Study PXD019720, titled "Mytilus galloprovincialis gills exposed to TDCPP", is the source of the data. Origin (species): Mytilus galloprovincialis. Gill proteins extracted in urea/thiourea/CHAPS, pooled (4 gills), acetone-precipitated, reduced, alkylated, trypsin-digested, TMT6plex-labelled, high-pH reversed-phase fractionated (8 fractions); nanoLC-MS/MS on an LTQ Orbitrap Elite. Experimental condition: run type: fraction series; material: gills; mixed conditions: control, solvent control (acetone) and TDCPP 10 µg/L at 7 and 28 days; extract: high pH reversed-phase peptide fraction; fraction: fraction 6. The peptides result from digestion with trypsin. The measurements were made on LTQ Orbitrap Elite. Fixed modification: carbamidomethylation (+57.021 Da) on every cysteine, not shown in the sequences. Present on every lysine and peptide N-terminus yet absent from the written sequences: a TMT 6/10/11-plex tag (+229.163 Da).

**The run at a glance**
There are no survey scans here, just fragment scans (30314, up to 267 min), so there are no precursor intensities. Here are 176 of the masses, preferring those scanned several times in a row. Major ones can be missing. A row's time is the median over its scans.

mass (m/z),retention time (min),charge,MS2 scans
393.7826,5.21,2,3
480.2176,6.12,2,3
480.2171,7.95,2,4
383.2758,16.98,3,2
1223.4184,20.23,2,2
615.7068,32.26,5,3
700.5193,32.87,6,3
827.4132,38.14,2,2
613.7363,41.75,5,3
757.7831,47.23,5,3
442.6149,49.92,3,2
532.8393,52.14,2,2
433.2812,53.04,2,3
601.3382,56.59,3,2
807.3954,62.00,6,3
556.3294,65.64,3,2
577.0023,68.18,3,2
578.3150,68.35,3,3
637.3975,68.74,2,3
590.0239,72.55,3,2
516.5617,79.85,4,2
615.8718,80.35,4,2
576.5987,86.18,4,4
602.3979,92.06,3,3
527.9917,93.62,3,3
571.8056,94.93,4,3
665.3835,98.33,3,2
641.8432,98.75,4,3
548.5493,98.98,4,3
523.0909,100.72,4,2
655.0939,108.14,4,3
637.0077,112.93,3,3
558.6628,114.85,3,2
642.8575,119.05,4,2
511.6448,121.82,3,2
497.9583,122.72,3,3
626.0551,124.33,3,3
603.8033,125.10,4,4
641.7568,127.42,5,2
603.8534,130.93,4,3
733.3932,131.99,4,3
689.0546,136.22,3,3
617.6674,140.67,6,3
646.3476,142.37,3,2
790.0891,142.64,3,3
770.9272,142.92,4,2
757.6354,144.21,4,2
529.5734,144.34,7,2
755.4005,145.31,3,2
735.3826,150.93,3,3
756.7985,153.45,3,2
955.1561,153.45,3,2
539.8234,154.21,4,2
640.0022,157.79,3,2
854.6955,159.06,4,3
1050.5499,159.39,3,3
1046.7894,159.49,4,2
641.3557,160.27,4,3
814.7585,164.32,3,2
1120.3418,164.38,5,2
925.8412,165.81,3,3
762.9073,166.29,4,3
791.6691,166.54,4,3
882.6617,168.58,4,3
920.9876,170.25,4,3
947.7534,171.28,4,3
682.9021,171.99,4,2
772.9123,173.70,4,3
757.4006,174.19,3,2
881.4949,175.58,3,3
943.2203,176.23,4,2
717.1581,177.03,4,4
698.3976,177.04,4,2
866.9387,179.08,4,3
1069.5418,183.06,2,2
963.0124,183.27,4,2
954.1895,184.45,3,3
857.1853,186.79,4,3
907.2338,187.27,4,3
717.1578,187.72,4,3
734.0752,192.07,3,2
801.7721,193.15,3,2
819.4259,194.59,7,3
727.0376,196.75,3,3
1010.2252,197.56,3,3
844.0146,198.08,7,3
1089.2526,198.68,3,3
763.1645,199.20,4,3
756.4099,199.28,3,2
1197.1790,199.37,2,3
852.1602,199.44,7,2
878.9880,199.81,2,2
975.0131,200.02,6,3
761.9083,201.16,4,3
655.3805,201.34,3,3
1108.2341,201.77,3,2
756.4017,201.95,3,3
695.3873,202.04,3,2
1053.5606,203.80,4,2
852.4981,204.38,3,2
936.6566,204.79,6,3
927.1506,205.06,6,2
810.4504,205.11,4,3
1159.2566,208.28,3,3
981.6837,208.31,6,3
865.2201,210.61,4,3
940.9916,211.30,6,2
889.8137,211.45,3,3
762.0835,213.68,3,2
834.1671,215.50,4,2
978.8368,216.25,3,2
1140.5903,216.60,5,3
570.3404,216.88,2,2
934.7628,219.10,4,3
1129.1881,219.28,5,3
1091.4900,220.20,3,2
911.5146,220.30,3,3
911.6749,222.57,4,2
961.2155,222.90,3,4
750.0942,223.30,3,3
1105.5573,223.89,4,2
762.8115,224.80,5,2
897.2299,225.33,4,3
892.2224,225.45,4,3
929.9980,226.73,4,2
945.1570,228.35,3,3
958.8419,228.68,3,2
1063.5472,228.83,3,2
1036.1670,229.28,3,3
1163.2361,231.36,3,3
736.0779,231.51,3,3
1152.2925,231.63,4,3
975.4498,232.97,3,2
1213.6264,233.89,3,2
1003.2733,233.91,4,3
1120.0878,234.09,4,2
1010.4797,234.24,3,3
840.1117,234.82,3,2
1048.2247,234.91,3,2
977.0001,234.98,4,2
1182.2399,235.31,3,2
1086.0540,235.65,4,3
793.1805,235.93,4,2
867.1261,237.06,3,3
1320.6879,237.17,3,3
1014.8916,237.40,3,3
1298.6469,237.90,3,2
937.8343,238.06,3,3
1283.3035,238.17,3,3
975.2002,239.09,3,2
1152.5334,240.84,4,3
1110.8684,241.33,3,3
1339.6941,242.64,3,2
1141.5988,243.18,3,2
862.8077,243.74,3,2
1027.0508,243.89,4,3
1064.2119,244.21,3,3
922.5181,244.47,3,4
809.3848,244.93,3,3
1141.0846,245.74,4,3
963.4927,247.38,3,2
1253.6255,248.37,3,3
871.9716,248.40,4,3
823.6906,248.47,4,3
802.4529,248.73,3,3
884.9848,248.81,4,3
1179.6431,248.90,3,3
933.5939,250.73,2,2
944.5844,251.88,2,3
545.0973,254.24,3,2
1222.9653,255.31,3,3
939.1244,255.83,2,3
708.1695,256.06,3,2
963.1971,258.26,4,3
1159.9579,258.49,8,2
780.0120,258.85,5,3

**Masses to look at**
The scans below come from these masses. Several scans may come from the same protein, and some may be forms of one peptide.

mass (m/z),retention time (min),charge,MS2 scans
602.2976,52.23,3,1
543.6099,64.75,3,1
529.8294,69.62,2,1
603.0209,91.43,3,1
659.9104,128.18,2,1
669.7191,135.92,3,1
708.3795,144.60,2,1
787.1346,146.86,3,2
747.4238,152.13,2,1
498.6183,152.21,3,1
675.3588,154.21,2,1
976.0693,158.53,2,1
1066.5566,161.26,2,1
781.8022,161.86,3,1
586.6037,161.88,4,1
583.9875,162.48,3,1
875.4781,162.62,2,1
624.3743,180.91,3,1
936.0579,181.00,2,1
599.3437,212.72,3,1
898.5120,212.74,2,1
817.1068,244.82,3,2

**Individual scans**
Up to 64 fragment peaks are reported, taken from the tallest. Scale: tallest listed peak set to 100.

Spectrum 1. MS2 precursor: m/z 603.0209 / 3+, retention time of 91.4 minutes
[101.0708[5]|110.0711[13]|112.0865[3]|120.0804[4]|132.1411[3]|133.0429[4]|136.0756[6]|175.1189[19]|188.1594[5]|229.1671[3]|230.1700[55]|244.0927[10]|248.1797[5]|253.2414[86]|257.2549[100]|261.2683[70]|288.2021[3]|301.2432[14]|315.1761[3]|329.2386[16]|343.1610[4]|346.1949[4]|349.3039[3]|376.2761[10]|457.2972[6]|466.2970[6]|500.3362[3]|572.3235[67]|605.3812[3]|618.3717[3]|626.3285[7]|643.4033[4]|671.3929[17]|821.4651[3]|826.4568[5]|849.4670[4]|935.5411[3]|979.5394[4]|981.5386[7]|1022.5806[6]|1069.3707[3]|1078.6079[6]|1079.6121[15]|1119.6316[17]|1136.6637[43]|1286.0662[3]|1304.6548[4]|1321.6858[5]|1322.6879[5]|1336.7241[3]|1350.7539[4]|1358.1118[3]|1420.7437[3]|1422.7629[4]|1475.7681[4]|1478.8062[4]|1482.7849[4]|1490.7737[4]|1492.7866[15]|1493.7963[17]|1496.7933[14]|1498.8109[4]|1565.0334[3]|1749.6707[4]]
Explained peaks: 572.3235 = b3, 230.1700 = tag ion, 1136.6637 = y8, 175.1189 = y1, 671.3929 = b4, 1119.6316 = y8-NH3, 329.2386 = b1, 301.2432 = a1, 136.0756 = immonium Y, 1022.5806 = y7-NH3, 457.2972 = b2, 101.0708 = immonium Q, 849.4670 = internal PSGKSY, 343.1610 = internal QDV, 1350.7539 = y10, 1478.8062 = y11, 112.0865 = immonium R-NH3, 288.2021 = y2, 618.3717 = y9²⁺
Possible identities:
1) VQDVPSGKSYLR (prob. 99%)

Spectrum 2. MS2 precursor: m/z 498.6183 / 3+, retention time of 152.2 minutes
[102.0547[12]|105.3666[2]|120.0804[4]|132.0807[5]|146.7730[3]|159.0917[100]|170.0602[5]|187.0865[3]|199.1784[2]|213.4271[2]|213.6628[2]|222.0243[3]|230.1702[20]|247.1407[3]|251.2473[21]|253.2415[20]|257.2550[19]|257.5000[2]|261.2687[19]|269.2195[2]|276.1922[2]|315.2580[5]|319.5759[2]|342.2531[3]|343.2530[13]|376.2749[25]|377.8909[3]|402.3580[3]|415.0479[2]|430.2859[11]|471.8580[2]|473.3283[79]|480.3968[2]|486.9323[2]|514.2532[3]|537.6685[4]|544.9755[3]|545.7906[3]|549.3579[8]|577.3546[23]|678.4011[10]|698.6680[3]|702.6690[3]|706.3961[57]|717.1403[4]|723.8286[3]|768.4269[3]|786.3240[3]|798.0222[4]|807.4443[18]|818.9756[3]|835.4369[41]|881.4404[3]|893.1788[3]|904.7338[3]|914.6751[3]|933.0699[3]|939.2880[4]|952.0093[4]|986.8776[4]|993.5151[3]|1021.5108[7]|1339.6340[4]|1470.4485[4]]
Explained peaks: 159.0917 = immonium W, 473.3283 = y2, 706.3961 = b4, 835.4369 = b5, 376.2749 = y1, 577.3546 = b3, 230.1702 = tag ion, 807.4443 = a5, 343.2530 = b1, 102.0547 = immonium E, 430.2859 = b2, 678.4011 = a4, 549.3579 = a3, 1021.5108 = b6, 315.2580 = a1, 120.0804 = immonium F
Possible identities:
1) ISFEEWPK (prob. 99%)

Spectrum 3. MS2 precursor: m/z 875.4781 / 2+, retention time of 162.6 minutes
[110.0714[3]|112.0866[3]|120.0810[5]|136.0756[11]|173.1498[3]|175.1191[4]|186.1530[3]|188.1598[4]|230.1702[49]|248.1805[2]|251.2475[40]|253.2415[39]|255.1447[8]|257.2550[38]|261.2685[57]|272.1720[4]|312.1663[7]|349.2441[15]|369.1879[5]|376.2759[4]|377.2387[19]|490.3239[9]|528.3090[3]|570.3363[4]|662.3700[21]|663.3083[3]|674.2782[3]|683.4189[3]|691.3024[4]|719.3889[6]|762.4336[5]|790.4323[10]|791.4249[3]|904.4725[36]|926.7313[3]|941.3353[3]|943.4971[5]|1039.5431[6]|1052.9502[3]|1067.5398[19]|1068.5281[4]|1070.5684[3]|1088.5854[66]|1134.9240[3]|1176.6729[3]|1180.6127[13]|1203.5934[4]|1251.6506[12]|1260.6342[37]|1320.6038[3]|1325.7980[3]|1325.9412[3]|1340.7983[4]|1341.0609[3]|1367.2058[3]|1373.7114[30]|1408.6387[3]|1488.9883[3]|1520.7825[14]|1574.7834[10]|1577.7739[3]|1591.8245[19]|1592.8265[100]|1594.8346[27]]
Explained peaks: 1088.5854 = y11, 230.1702 = tag ion, 1260.6342 = y13, 904.4725 = b7, 1373.7114 = y14, 662.3700 = b4, 1067.5398 = b8, 377.2387 = b1, 349.2441 = a1, 1180.6127 = b9, 1251.6506 = b10, 136.0756 = immonium Y, 790.4323 = b6, 490.3239 = b2, 255.1447 = y2-NH3, 312.1663 = y3-NH3, 1039.5431 = a8, 719.3889 = b5, 120.0810 = immonium F, 943.4971 = y9-NH3, 762.4336 = a6, 369.1879 = y4-NH3, 570.3363 = y6, 272.1720 = y2, 175.1191 = y1, 683.4189 = y7, 112.0866 = immonium R-NH3
Possible identities:
1) FLGDGANYIALGGPR (prob. 99%)

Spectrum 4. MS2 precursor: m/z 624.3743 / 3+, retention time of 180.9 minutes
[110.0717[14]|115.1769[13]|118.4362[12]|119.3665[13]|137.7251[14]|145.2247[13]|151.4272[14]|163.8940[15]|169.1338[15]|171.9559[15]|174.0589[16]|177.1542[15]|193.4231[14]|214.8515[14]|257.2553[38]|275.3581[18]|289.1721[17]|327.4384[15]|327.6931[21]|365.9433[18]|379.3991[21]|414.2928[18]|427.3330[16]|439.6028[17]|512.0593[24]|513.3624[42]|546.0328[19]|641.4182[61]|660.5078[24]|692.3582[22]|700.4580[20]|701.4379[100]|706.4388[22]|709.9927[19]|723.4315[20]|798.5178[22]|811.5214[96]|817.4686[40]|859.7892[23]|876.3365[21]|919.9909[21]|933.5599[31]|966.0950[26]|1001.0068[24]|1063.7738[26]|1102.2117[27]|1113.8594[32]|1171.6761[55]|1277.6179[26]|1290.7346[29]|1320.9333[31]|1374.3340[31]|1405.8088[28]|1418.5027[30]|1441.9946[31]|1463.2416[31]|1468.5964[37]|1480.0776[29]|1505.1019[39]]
Explained peaks: 701.4379 = y4, 811.5214 = b6, 641.4182 = b4, 513.3624 = b3, 414.2928 = b2
Possible identities:
1) LAVQLGMLDPVEK (prob. 90%)

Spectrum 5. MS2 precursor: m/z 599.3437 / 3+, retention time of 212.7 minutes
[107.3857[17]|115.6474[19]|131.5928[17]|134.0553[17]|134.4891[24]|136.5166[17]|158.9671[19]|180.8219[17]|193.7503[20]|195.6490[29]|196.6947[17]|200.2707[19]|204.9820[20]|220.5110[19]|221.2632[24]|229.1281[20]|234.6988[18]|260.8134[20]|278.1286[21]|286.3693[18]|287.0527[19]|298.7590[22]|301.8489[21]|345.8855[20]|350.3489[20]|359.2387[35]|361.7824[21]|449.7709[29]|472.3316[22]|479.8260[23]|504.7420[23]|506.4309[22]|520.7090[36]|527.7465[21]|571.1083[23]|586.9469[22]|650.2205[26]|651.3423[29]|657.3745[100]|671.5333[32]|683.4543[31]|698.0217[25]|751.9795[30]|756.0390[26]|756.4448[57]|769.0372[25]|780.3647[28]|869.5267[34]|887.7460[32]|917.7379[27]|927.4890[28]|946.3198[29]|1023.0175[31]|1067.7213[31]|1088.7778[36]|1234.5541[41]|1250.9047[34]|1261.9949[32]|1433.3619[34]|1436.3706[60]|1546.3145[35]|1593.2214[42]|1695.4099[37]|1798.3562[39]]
Explained peaks: 657.3745 = b4, 756.4448 = b5, 359.2387 = y3, 869.5267 = b6, 651.3423 = y5, 927.4890 = y7, 229.1281 = y2-NH3
Possible identities:
1) NIAEVLLYYEIAR (prob. 90%)

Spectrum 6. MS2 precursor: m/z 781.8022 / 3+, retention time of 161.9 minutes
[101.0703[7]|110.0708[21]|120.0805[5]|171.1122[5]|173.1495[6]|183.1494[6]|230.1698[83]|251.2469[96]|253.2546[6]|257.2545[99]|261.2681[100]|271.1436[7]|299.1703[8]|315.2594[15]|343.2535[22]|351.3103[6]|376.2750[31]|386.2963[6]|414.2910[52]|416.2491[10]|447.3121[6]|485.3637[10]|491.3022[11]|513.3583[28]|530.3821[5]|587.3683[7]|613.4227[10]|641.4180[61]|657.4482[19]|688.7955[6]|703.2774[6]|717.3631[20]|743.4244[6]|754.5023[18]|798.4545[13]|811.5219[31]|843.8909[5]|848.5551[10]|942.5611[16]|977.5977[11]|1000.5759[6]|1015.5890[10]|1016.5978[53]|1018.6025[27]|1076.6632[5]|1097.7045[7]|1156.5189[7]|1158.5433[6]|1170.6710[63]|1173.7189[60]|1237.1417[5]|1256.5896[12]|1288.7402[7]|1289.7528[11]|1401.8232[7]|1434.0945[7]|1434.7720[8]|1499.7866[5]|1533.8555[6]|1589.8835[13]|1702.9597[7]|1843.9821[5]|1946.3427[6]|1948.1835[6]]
Against scan 4, the neutral mass is about 472.28 Da heavier. Recurring here: scan 4's b2, b3, b4 and b6. Shifted by that mass: that scan's y4 to 1173.7189 (y6 here).
Explained peaks: 230.1698 = tag ion, 1170.6710 = b9, 641.4180 = b4, 1173.7189 = y6, 414.2910 = b2, 376.2750 = y1, 811.5219 = b6, 513.3583 = b3, 343.2535 = b1, 754.5023 = b5, 942.5611 = b7, 315.2594 = a1, 1589.8835 = y10, 798.4545 = internal PVEKD, 977.5977 = y4, 491.3022 = y2, 848.5551 = y3, 485.3637 = a3, 613.4227 = a4, 299.1703 = internal AVQ, 1702.9597 = y11, 587.3683 = y6²⁺, 101.0703 = immonium Q, 1288.7402 = y7, 1401.8232 = y8, 386.2963 = a2, 1076.6632 = y5
Possible identities:
1) LAVQLGMLDPVEKDK (prob. 99%)

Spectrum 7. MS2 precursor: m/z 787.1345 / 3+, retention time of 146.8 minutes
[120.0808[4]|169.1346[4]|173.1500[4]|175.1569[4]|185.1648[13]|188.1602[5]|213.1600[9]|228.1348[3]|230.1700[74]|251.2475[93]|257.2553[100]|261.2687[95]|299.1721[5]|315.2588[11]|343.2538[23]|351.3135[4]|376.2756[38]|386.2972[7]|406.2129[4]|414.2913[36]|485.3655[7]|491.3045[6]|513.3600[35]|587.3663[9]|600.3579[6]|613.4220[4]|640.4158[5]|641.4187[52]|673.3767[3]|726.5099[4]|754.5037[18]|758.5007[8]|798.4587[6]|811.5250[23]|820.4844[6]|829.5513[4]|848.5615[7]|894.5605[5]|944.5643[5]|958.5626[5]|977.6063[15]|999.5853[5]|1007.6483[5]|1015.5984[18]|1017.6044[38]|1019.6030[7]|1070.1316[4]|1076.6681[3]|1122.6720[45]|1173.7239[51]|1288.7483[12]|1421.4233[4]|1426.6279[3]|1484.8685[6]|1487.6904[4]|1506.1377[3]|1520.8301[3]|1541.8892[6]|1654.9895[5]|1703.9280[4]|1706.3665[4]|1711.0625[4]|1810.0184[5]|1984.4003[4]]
Against scan 6, this peptide measures about 16.00 Da heavier. Shared peaks include scan 6's y1, y2, y3, y4, y5, y6, y6²⁺ and y7. Moved by the same mass: scan 6's b7 to 958.5626.
Explained peaks: 230.1700 = tag ion, 641.4187 = b4, 1173.7239 = y6, 1122.6720 = b9-CH4SO, 376.2756 = y1, 414.2913 = b2, 513.3600 = b3, 343.2538 = b1, 811.5250 = b6, 754.5037 = b5, 977.6063 = y4, 1288.7483 = y7, 315.2588 = a1, 587.3663 = y6²⁺, 485.3655 = a3, 848.5615 = y3, 386.2972 = a2, 1541.8892 = y10-CH4SO, 798.4587 = internal PVEKD, 491.3045 = y2, 1484.8685 = y9-CH4SO, 1007.6483 = b8-CH4SO, 1654.9895 = y11-CH4SO, 299.1721 = internal AVQ, 958.5626 = b7, 894.5605 = b7-CH4SO, 726.5099 = a5, 613.4220 = a4, 1076.6681 = y5
Possible identities:
1) LAVQLGM[Oxidation]LDPVEKDK (prob. 99%)

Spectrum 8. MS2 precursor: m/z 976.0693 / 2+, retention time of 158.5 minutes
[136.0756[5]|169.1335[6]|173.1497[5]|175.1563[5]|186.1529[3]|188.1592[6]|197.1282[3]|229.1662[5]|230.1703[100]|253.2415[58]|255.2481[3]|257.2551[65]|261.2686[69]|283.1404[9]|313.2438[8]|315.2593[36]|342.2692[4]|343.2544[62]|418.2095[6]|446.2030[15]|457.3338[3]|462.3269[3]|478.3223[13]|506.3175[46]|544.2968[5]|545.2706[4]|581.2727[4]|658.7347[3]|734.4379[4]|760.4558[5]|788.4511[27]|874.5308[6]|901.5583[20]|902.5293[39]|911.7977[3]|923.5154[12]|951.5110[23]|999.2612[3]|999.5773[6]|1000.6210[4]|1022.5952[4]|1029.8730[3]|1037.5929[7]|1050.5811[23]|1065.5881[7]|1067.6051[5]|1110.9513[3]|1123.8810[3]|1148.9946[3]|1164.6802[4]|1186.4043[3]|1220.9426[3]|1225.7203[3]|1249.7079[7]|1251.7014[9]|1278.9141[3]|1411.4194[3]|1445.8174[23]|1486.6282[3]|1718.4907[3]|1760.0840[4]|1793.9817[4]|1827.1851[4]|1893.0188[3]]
Explained peaks: 230.1703 = tag ion, 343.2544 = b1, 506.3175 = b2, 902.5293 = internal PANYVK, 315.2593 = a1, 788.4511 = b5, 1445.8174 = y11, 1050.5811 = b7, 951.5110 = b6, 901.5583 = y6, 446.2030 = internal YPAN, 478.3223 = a2, 923.5154 = a6, 283.1404 = internal PAN, 136.0756 = immonium Y, 760.4558 = a5, 544.2968 = y5, 734.4379 = internal NYVK, 545.2706 = internal PANYV, 1000.6210 = y7
Possible identities:
1) LYPANYVKPVSEL (prob. 99%)

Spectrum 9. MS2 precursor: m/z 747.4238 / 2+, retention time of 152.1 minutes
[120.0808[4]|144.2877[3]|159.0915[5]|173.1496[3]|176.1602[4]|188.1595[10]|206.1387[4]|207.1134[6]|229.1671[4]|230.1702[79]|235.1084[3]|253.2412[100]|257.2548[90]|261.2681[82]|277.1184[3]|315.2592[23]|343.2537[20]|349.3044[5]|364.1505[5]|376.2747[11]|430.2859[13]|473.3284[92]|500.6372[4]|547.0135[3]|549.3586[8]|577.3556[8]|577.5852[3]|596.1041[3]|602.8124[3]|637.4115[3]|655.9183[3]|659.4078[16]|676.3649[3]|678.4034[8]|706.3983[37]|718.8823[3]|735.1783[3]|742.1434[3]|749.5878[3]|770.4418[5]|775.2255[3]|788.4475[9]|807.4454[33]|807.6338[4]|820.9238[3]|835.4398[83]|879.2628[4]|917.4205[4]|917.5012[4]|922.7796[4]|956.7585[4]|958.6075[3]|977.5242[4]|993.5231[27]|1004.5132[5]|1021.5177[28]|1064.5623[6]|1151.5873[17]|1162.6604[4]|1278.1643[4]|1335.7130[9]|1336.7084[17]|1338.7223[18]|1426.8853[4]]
Same neutral mass as scan 2, at another charge and at about the same time. Recurring here: that scan's b1, b2, b3, b4, b5, b6, y1 and y2.
Explained peaks: 473.3284 = y2, 835.4398 = b5, 230.1702 = tag ion, 706.3983 = b4, 807.4454 = a5, 1021.5177 = b6, 993.5231 = a6, 315.2592 = a1, 343.2537 = b1, 1151.5873 = y7, 659.4078 = y3, 430.2859 = b2, 376.2747 = y1, 788.4475 = y4, 678.4034 = a4, 549.3586 = a3, 577.3556 = b3, 1064.5623 = y6, 159.0915 = immonium W, 770.4418 = y4-H2O, 364.1505 = internal SFE, 120.0808 = immonium F, 917.5012 = y5
Possible identities:
1) ISFEEWPK (prob. 99%)

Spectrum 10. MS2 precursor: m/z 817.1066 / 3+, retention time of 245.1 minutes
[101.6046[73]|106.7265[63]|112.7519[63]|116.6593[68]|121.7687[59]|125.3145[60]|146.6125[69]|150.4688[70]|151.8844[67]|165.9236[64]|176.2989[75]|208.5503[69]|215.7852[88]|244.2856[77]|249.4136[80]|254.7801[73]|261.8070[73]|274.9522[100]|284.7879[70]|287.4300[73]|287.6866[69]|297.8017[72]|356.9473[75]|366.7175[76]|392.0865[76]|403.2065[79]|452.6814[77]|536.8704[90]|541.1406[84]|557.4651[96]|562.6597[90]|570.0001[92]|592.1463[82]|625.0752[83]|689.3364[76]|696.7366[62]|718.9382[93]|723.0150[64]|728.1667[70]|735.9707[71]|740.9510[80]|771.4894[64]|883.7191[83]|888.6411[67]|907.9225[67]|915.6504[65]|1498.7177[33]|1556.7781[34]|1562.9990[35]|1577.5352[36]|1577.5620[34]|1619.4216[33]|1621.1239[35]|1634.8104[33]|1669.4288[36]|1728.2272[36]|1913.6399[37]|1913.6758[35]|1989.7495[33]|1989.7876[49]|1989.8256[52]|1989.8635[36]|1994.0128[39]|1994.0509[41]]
Explained peaks: no ion series assigned
Possible identities: no confident match

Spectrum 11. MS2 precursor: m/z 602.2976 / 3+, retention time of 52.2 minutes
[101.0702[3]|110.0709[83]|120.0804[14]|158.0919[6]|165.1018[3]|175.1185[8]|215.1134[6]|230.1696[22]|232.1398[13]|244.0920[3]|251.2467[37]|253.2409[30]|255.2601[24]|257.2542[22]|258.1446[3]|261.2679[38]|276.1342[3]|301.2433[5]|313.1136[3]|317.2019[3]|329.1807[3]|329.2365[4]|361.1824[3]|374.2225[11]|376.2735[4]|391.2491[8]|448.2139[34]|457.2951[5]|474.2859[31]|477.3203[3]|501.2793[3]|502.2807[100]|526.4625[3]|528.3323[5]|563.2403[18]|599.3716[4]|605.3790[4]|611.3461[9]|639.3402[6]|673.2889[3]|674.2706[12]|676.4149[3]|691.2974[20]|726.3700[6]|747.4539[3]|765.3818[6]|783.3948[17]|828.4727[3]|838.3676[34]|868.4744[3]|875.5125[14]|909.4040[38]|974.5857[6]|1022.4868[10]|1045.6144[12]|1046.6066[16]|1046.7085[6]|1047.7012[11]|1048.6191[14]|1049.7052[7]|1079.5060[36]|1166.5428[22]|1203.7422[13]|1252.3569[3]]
Explained peaks: 502.2807 = b3, 110.0709 = immonium H, 909.4040 = y8, 1079.5060 = y10, 838.3676 = y7, 448.2139 = y4, 474.2859 = a3, 230.1696 = tag ion, 1166.5428 = y11, 691.2974 = y6, 563.2403 = y5, 783.3948 = b6, 120.0804 = immonium F, 232.1398 = y2, 674.2706 = y6-NH3, 374.2225 = b2, 1022.4868 = y9, 611.3461 = a4, 175.1185 = y1, 158.0919 = y1-NH3, 726.3700 = b5, 215.1134 = y2-NH3, 765.3818 = b6-H2O, 639.3402 = b4, 673.2889 = y6-H2O, 361.1824 = y3, 244.0920 = internal QD, 317.2019 = b1, 276.1342 = internal FQ, 329.1807 = internal SGLA, 258.1446 = internal SGL, 101.0702 = immonium Q
Possible identities:
1) SGQHSGLAFQDSEGR (prob. 99%)

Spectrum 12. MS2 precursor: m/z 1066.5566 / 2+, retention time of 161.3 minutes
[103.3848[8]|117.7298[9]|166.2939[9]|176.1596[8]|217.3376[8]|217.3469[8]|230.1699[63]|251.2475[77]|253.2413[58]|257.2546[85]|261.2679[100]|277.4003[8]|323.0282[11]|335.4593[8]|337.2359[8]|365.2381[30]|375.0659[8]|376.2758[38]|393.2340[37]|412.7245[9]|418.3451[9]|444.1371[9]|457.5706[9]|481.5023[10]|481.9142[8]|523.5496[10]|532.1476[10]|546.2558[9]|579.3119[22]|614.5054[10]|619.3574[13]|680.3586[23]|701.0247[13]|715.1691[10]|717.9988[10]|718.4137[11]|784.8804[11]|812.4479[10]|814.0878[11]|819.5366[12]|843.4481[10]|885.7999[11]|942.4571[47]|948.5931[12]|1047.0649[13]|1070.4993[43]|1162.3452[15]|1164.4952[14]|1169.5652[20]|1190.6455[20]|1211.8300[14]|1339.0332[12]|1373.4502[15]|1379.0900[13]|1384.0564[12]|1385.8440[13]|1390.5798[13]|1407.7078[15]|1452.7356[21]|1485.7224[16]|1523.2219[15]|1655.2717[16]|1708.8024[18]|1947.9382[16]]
Explained peaks: 230.1699 = tag ion, 942.4571 = b5, 1070.4993 = b6, 376.2758 = y1, 393.2340 = b1, 365.2381 = a1, 680.3586 = b3, 579.3119 = b2, 1452.7356 = y11, 1169.5652 = b7, 1190.6455 = y9, 619.3574 = y3
Possible identities:
1) YWTFDQVTSGVQDK (prob. 99%)

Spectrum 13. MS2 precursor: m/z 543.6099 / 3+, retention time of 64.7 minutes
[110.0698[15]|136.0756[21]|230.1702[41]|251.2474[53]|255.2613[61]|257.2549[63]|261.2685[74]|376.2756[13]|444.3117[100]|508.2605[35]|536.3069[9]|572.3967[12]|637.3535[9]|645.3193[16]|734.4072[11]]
Explained peaks: 230.1702 = tag ion, 508.2605 = b2, 136.0756 = immonium Y, 645.3193 = b3, 110.0698 = immonium H, 376.2756 = y1, 734.4072 = y4, 536.3069 = y2, 637.3535 = y3
Possible identities:
1) YDHYSPTCK (prob. 99%)

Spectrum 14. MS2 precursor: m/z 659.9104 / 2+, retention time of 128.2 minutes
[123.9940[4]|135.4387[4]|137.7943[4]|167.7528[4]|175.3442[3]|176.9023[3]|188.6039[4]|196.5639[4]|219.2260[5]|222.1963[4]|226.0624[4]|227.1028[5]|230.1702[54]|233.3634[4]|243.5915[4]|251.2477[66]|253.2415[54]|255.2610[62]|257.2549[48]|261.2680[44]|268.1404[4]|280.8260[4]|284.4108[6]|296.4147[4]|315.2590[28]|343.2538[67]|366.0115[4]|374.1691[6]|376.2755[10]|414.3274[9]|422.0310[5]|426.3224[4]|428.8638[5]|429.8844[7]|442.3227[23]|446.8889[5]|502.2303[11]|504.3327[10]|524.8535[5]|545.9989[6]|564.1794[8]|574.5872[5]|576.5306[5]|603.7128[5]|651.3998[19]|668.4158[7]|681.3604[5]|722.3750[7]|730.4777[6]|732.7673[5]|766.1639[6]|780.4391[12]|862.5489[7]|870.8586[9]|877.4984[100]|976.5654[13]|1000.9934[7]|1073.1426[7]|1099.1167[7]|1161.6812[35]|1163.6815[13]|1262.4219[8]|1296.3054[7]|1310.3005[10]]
Explained peaks: 877.4984 = y5, 343.2538 = b1, 230.1702 = tag ion, 315.2590 = a1, 442.3227 = b2, 651.3998 = y3, 976.5654 = y6, 780.4391 = y4, 502.2303 = internal PEFQ, 504.3327 = y2, 376.2755 = y1, 414.3274 = a2, 668.4158 = b4, 374.1691 = internal PEF
Possible identities:
1) LVPEFQK (prob. 99%)

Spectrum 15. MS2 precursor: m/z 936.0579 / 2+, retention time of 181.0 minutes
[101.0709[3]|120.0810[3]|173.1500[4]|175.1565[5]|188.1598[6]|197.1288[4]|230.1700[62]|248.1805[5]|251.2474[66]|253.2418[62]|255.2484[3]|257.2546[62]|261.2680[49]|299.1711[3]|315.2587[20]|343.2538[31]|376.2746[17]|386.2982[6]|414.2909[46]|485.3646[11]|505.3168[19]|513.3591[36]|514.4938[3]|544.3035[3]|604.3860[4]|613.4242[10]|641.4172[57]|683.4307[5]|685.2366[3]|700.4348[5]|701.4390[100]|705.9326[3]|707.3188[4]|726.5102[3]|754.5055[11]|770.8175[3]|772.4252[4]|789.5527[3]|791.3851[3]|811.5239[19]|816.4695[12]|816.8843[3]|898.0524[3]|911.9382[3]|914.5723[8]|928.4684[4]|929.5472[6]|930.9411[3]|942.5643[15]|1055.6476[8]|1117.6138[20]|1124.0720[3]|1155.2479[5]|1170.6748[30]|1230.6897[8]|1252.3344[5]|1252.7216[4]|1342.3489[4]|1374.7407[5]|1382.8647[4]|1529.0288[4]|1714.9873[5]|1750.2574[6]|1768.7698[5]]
The same neutral mass as scan 4, in a different charge state and at about the same time. Shared peaks include scan 4's b2, b3, b4, b6 and y4.
Explained peaks: 701.4390 = y4, 230.1700 = tag ion, 641.4172 = b4, 414.2909 = b2, 513.3591 = b3, 343.2538 = b1, 1170.6748 = b9, 315.2587 = a1, 1117.6138 = y8, 811.5239 = b6, 505.3168 = y2, 376.2746 = y1, 942.5643 = b7, 816.4695 = y5, 754.5055 = b5, 485.3646 = a3, 613.4242 = a4, 914.5723 = a7, 1230.6897 = y9, 1055.6476 = b8, 929.5472 = y6, 386.2982 = a2, 683.4307 = y4-H2O, 604.3860 = y3, 197.1288 = internal PV, 726.5102 = a5, 101.0709 = immonium Q, 299.1711 = internal AVQ
Possible identities:
1) LAVQLGMLDPVEK (prob. 99%)

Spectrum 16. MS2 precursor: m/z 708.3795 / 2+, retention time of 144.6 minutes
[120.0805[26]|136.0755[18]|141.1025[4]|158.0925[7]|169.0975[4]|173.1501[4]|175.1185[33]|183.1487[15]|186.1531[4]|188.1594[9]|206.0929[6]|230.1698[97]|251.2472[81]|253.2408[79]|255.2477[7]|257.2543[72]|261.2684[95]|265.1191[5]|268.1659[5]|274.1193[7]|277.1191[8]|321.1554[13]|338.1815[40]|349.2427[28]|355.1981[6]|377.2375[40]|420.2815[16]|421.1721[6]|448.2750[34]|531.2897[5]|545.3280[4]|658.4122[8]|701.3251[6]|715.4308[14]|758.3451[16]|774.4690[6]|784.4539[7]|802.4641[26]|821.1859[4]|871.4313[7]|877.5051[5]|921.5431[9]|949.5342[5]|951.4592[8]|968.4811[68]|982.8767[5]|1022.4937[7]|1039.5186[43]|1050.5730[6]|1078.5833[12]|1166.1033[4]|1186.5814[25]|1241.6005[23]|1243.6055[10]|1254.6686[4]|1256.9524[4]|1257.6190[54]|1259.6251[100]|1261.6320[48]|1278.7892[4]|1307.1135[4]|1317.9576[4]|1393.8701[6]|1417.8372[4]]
Explained peaks: 230.1698 = tag ion, 968.4811 = y8, 1039.5186 = y9, 338.1815 = y2, 377.2375 = b1, 448.2750 = b2, 175.1185 = y1, 349.2427 = a1, 120.0805 = immonium F, 802.4641 = b6, 136.0755 = immonium Y, 420.2815 = a2, 758.3451 = y6, 715.4308 = b5, 321.1554 = y2-NH3, 1078.5833 = b8, 921.5431 = a7, 658.4122 = b4, 951.4592 = y8-NH3, 1022.4937 = y9-NH3, 784.4539 = b6-H2O, 158.0925 = y1-NH3, 871.4313 = y7, 774.4690 = a6, 355.1981 = internal PIGS, 701.3251 = y5, 1050.5730 = a8, 421.1721 = internal GSFE, 268.1659 = internal PIG, 949.5342 = b7, 545.3280 = b3
Possible identities:
1) FAPIGSFEYR (prob. 99%)

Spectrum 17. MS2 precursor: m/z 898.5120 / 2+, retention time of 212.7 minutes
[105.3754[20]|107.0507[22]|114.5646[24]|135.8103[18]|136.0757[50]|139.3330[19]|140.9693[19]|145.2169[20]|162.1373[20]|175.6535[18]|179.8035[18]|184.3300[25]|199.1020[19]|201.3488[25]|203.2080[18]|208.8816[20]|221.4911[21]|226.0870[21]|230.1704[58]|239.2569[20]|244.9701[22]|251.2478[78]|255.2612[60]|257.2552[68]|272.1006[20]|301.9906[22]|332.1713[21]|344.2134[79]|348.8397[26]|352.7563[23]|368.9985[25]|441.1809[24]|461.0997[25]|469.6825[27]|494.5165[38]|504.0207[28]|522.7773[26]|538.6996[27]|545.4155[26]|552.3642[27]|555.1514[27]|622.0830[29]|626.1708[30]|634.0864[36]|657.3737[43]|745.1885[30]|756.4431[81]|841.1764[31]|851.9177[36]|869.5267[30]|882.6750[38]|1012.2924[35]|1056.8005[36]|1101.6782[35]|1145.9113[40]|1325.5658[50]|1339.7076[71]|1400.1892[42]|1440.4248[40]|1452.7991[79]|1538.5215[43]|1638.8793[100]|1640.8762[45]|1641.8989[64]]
Same neutral mass as scan 5, at another charge and at about the same time. The peaks in common include that scan's b4, b5 and b6.
Explained peaks: 756.4431 = b5, 344.2134 = b1, 1452.7991 = y12, 1339.7076 = y11, 230.1704 = tag ion, 136.0757 = immonium Y, 657.3737 = b4, 869.5267 = b6
Possible identities:
1) NIAEVLLYYEIAR (prob. 90%)

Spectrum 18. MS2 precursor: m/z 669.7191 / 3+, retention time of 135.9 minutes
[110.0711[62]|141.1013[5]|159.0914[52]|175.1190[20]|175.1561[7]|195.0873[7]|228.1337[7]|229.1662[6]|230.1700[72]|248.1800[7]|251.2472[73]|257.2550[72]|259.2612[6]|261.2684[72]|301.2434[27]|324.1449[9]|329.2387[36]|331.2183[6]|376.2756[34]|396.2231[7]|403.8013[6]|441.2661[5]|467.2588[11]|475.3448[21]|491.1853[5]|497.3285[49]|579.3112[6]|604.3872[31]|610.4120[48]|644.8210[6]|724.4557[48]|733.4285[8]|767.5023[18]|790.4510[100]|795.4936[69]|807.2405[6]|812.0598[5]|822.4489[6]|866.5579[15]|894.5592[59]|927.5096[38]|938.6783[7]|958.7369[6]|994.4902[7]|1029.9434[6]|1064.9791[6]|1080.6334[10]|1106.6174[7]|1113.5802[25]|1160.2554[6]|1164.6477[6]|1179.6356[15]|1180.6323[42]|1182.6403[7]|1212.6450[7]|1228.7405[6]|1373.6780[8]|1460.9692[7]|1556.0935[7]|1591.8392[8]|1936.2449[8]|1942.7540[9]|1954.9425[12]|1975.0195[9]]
Explained peaks: 790.4510 = y5, 230.1700 = tag ion, 795.4936 = b6, 110.0711 = immonium H, 894.5592 = b7, 159.0914 = immonium W, 497.3285 = b3, 724.4557 = b5, 610.4120 = b4, 927.5096 = y6, 329.2387 = b1, 376.2756 = y1, 604.3872 = y3, 301.2434 = a1, 1113.5802 = y7, 475.3448 = y2, 767.5023 = a6, 467.2588 = internal PALNA, 1080.6334 = b8, 324.1449 = internal WH, 733.4285 = y4, 228.1337 = internal LN, 396.2231 = internal PALN, 195.0873 = internal HG
Possible identities:
1) VPALNAVWHGEEVK (prob. 99%)

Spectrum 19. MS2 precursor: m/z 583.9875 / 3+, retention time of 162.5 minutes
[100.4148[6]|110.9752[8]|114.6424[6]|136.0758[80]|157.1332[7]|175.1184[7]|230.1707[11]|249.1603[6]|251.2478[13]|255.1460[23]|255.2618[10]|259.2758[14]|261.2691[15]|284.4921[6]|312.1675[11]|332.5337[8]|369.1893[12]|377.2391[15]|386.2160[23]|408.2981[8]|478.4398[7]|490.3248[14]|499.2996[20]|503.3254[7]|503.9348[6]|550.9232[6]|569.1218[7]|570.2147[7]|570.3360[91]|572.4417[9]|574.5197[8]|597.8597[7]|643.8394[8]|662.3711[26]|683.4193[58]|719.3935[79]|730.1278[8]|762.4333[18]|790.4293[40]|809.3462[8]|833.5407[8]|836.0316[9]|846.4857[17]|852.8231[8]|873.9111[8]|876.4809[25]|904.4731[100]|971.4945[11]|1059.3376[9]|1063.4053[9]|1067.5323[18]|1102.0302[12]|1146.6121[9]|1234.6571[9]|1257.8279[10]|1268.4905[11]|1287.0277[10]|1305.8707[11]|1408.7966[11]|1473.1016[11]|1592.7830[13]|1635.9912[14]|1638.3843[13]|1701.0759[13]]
The same neutral mass as scan 3, in a different charge state and at about the same time. Recurring here: that scan's b4, b5, b6, b7, b8, y1, y6 and y7.
Explained peaks: 904.4731 = b7, 570.3360 = y6, 136.0758 = immonium Y, 719.3935 = b5, 683.4193 = y7, 790.4293 = b6, 662.3711 = b4, 876.4809 = a7, 386.2160 = y4, 255.1460 = y2-NH3, 499.2996 = y5, 762.4333 = a6, 1067.5323 = b8, 846.4857 = y8, 377.2391 = b1, 490.3248 = b2, 369.1893 = y4-NH3, 230.1707 = tag ion, 312.1675 = y3-NH3, 175.1184 = y1
Possible identities:
1) FLGDGANYIALGGPR (prob. 99%)

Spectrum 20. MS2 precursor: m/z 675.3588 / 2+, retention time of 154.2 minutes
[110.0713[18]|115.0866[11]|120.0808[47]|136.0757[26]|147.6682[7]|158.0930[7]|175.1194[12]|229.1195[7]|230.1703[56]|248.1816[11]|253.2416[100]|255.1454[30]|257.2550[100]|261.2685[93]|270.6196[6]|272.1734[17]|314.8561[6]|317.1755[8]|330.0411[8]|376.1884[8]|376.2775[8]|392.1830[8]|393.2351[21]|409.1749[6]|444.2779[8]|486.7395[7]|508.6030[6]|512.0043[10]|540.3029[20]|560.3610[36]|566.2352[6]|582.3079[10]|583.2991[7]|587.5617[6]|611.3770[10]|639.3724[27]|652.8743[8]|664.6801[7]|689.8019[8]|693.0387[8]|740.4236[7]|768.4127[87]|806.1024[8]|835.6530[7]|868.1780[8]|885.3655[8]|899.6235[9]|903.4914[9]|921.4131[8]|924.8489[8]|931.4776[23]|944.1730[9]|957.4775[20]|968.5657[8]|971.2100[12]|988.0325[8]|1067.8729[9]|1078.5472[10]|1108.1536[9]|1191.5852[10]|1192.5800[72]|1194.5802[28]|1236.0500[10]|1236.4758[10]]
Explained peaks: 768.4127 = b4, 230.1703 = tag ion, 120.0808 = immonium F, 255.1454 = y2-NH3, 639.3724 = b3, 136.0757 = immonium Y, 931.4776 = b5, 393.2351 = b1, 540.3029 = b2, 957.4775 = y7, 272.1734 = y2, 175.1194 = y1, 582.3079 = y4, 611.3770 = a3, 1078.5472 = b6, 392.1830 = internal VEY, 376.1884 = internal FVE, 740.4236 = a4, 158.0930 = y1-NH3
Possible identities:
1) YFVEYFPR (prob. 99%)

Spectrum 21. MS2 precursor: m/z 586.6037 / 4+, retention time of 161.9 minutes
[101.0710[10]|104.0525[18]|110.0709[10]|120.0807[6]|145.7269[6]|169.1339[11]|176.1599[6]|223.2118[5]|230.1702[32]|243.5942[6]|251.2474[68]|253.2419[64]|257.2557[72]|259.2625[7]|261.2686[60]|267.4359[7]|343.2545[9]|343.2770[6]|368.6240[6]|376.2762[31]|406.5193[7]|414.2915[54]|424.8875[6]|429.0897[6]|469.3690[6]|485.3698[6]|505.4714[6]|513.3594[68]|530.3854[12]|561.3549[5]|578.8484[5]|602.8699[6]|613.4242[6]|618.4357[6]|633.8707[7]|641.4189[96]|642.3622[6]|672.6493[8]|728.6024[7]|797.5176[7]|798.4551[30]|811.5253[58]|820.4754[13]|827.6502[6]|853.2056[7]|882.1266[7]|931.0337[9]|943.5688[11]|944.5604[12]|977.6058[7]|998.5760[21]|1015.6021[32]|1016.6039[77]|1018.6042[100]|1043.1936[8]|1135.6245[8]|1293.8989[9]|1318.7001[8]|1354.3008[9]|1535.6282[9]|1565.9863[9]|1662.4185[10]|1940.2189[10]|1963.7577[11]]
Same neutral mass as scan 6, in a different charge state and at about the same time. Recurring here: scan 6's b1, b2, b3, b4, b6, y1 and y4.
Explained peaks: 641.4189 = b4, 513.3594 = b3, 811.5253 = b6, 414.2915 = b2, 230.1702 = tag ion, 376.2762 = y1, 798.4551 = internal PVEKD, 104.0525 = immonium M, 101.0710 = immonium Q, 343.2545 = b1, 977.6058 = y4, 485.3698 = a3, 613.4242 = a4, 578.8484 = y6-NH3²⁺
Possible identities:
1) LAVQLGMLDPVEKDK (prob. 99%)

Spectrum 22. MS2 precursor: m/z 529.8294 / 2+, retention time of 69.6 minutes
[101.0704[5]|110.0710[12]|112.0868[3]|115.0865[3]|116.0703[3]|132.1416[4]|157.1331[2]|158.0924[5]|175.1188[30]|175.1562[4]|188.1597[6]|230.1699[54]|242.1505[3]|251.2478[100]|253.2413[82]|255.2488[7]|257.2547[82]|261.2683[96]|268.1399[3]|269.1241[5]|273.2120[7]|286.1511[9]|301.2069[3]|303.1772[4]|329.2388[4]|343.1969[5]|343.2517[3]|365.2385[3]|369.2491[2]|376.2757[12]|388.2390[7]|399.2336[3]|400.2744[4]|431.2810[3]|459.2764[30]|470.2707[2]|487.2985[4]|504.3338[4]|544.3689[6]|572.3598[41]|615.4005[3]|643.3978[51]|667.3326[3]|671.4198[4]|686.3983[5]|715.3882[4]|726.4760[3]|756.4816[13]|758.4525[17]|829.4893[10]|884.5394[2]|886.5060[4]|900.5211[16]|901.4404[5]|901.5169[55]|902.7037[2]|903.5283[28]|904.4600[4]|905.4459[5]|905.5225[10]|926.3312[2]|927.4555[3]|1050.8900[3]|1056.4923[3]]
Explained peaks: 230.1699 = tag ion, 643.3978 = b5, 572.3598 = b4, 175.1188 = y1, 459.2764 = b3, 758.4525 = y7, 756.4816 = b6, 286.1511 = y2-NH3, 388.2390 = b2, 273.2120 = a1, 544.3689 = a4, 158.0924 = y1-NH3, 101.0704 = immonium Q, 343.1969 = internal SAIA, 487.2985 = y4, 671.4198 = y6, 303.1772 = y2, 431.2810 = a3, 399.2336 = y3-NH3, 112.0868 = immonium R-NH3, 301.2069 = b1, 615.4005 = a5, 884.5394 = b7, 470.2707 = y4-NH3, 369.2491 = internal AIAL
Possible identities:
1) ASAIALQR (prob. 99%)

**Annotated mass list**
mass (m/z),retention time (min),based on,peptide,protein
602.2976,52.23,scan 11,SGQHSGLAFQDSEGR,Fascin (A0A8B6FU64)
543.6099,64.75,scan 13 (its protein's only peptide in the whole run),YDHYSPTCK,Cancer susceptibility candidate protein 1 (A0A8B6E1P8) (rests on one peptide)
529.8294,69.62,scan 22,ASAIALQR,Dihydrolipoamide acetyltransferase component of pyruvate dehydrogenase complex (A0A8B6D484)
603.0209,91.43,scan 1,VQDVPSGKSYLR,"Peroxiredoxin 6, 1-Cys peroxiredoxin (A0A8B6FA66)"
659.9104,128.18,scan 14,LVPEFQK,"Peroxiredoxin 6, 1-Cys peroxiredoxin (A0A8B6FA66)"
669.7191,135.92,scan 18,VPALNAVWHGEEVK,Dihydrolipoamide acetyltransferase component of pyruvate dehydrogenase complex (A0A8B6D484)
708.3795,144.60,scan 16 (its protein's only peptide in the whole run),FAPIGSFEYR,"Splicing factor, proline- and glutamine-rich (A0A8B6G424) (rests on one peptide)"
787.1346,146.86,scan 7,LAVQLGM[Oxidation]LDPVEKDK,"Peroxiredoxin 6, 1-Cys peroxiredoxin (A0A8B6FA66)"
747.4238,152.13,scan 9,ISFEEWPK,Prostaglandin-H2 D-isomerase / glutathione transferase (A0A8B6CQI6)
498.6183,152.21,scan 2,ISFEEWPK,Prostaglandin-H2 D-isomerase / glutathione transferase (A0A8B6CQI6)
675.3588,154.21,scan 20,YFVEYFPR,Glycoside hydrolase family 38 N-terminal domain-containing protein (A0A8B6DJW8)
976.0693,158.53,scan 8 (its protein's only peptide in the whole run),LYPANYVKPVSEL,Protein kinase C and casein kinase substrate in neurons protein (A0A8B6CA66) (rests on one peptide)
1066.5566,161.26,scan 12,YWTFDQVTSGVQDK,Fascin (A0A8B6FU64)
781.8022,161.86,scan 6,LAVQLGMLDPVEKDK,"Peroxiredoxin 6, 1-Cys peroxiredoxin (A0A8B6FA66)"
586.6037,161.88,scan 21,LAVQLGMLDPVEKDK,"Peroxiredoxin 6, 1-Cys peroxiredoxin (A0A8B6FA66)"
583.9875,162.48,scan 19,FLGDGANYIALGGPR,Integrin alpha 9 (A0A8B6HJY6)
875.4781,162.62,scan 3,FLGDGANYIALGGPR,Integrin alpha 9 (A0A8B6HJY6)
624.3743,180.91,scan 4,LAVQLGMLDPVEK,"Peroxiredoxin 6, 1-Cys peroxiredoxin (A0A8B6FA66)"
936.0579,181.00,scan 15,LAVQLGMLDPVEK,"Peroxiredoxin 6, 1-Cys peroxiredoxin (A0A8B6FA66)"
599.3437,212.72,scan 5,NIAEVLLYYEIAR,Glycoside hydrolase family 38 N-terminal domain-containing protein (A0A8B6DJW8)
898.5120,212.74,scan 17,NIAEVLLYYEIAR,Glycoside hydrolase family 38 N-terminal domain-containing protein (A0A8B6DJW8)
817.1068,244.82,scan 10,unknown,-

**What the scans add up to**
- Scans 1, 4, 6, 7, 14, 15 and 21: 4 peptides of Peroxiredoxin 6, 1-Cys peroxiredoxin (MGAL_10B004040, A0A8B6FA66). These scans cover residues 63-69, 114-128 and 211-222 of its 227 residues.
- Scans 5, 17 and 20: 2 peptides of Glycoside hydrolase family 38 N-terminal domain-containing protein (MGAL_10B019264, A0A8B6DJW8). These scans cover residues 60-67 and 274-286 of its 733 residues.
- Scans 11 and 12: 2 peptides of Fascin (MGAL_10B027908, A0A8B6FU64). These scans cover residues 219-233 and 317-330 of its 502 residues.
- Scans 18 and 22: 2 peptides of Dihydrolipoamide acetyltransferase component of pyruvate dehydrogenase complex (MGAL_10B026532, A0A8B6D484). These scans cover residues 308-329 of its 481 residues.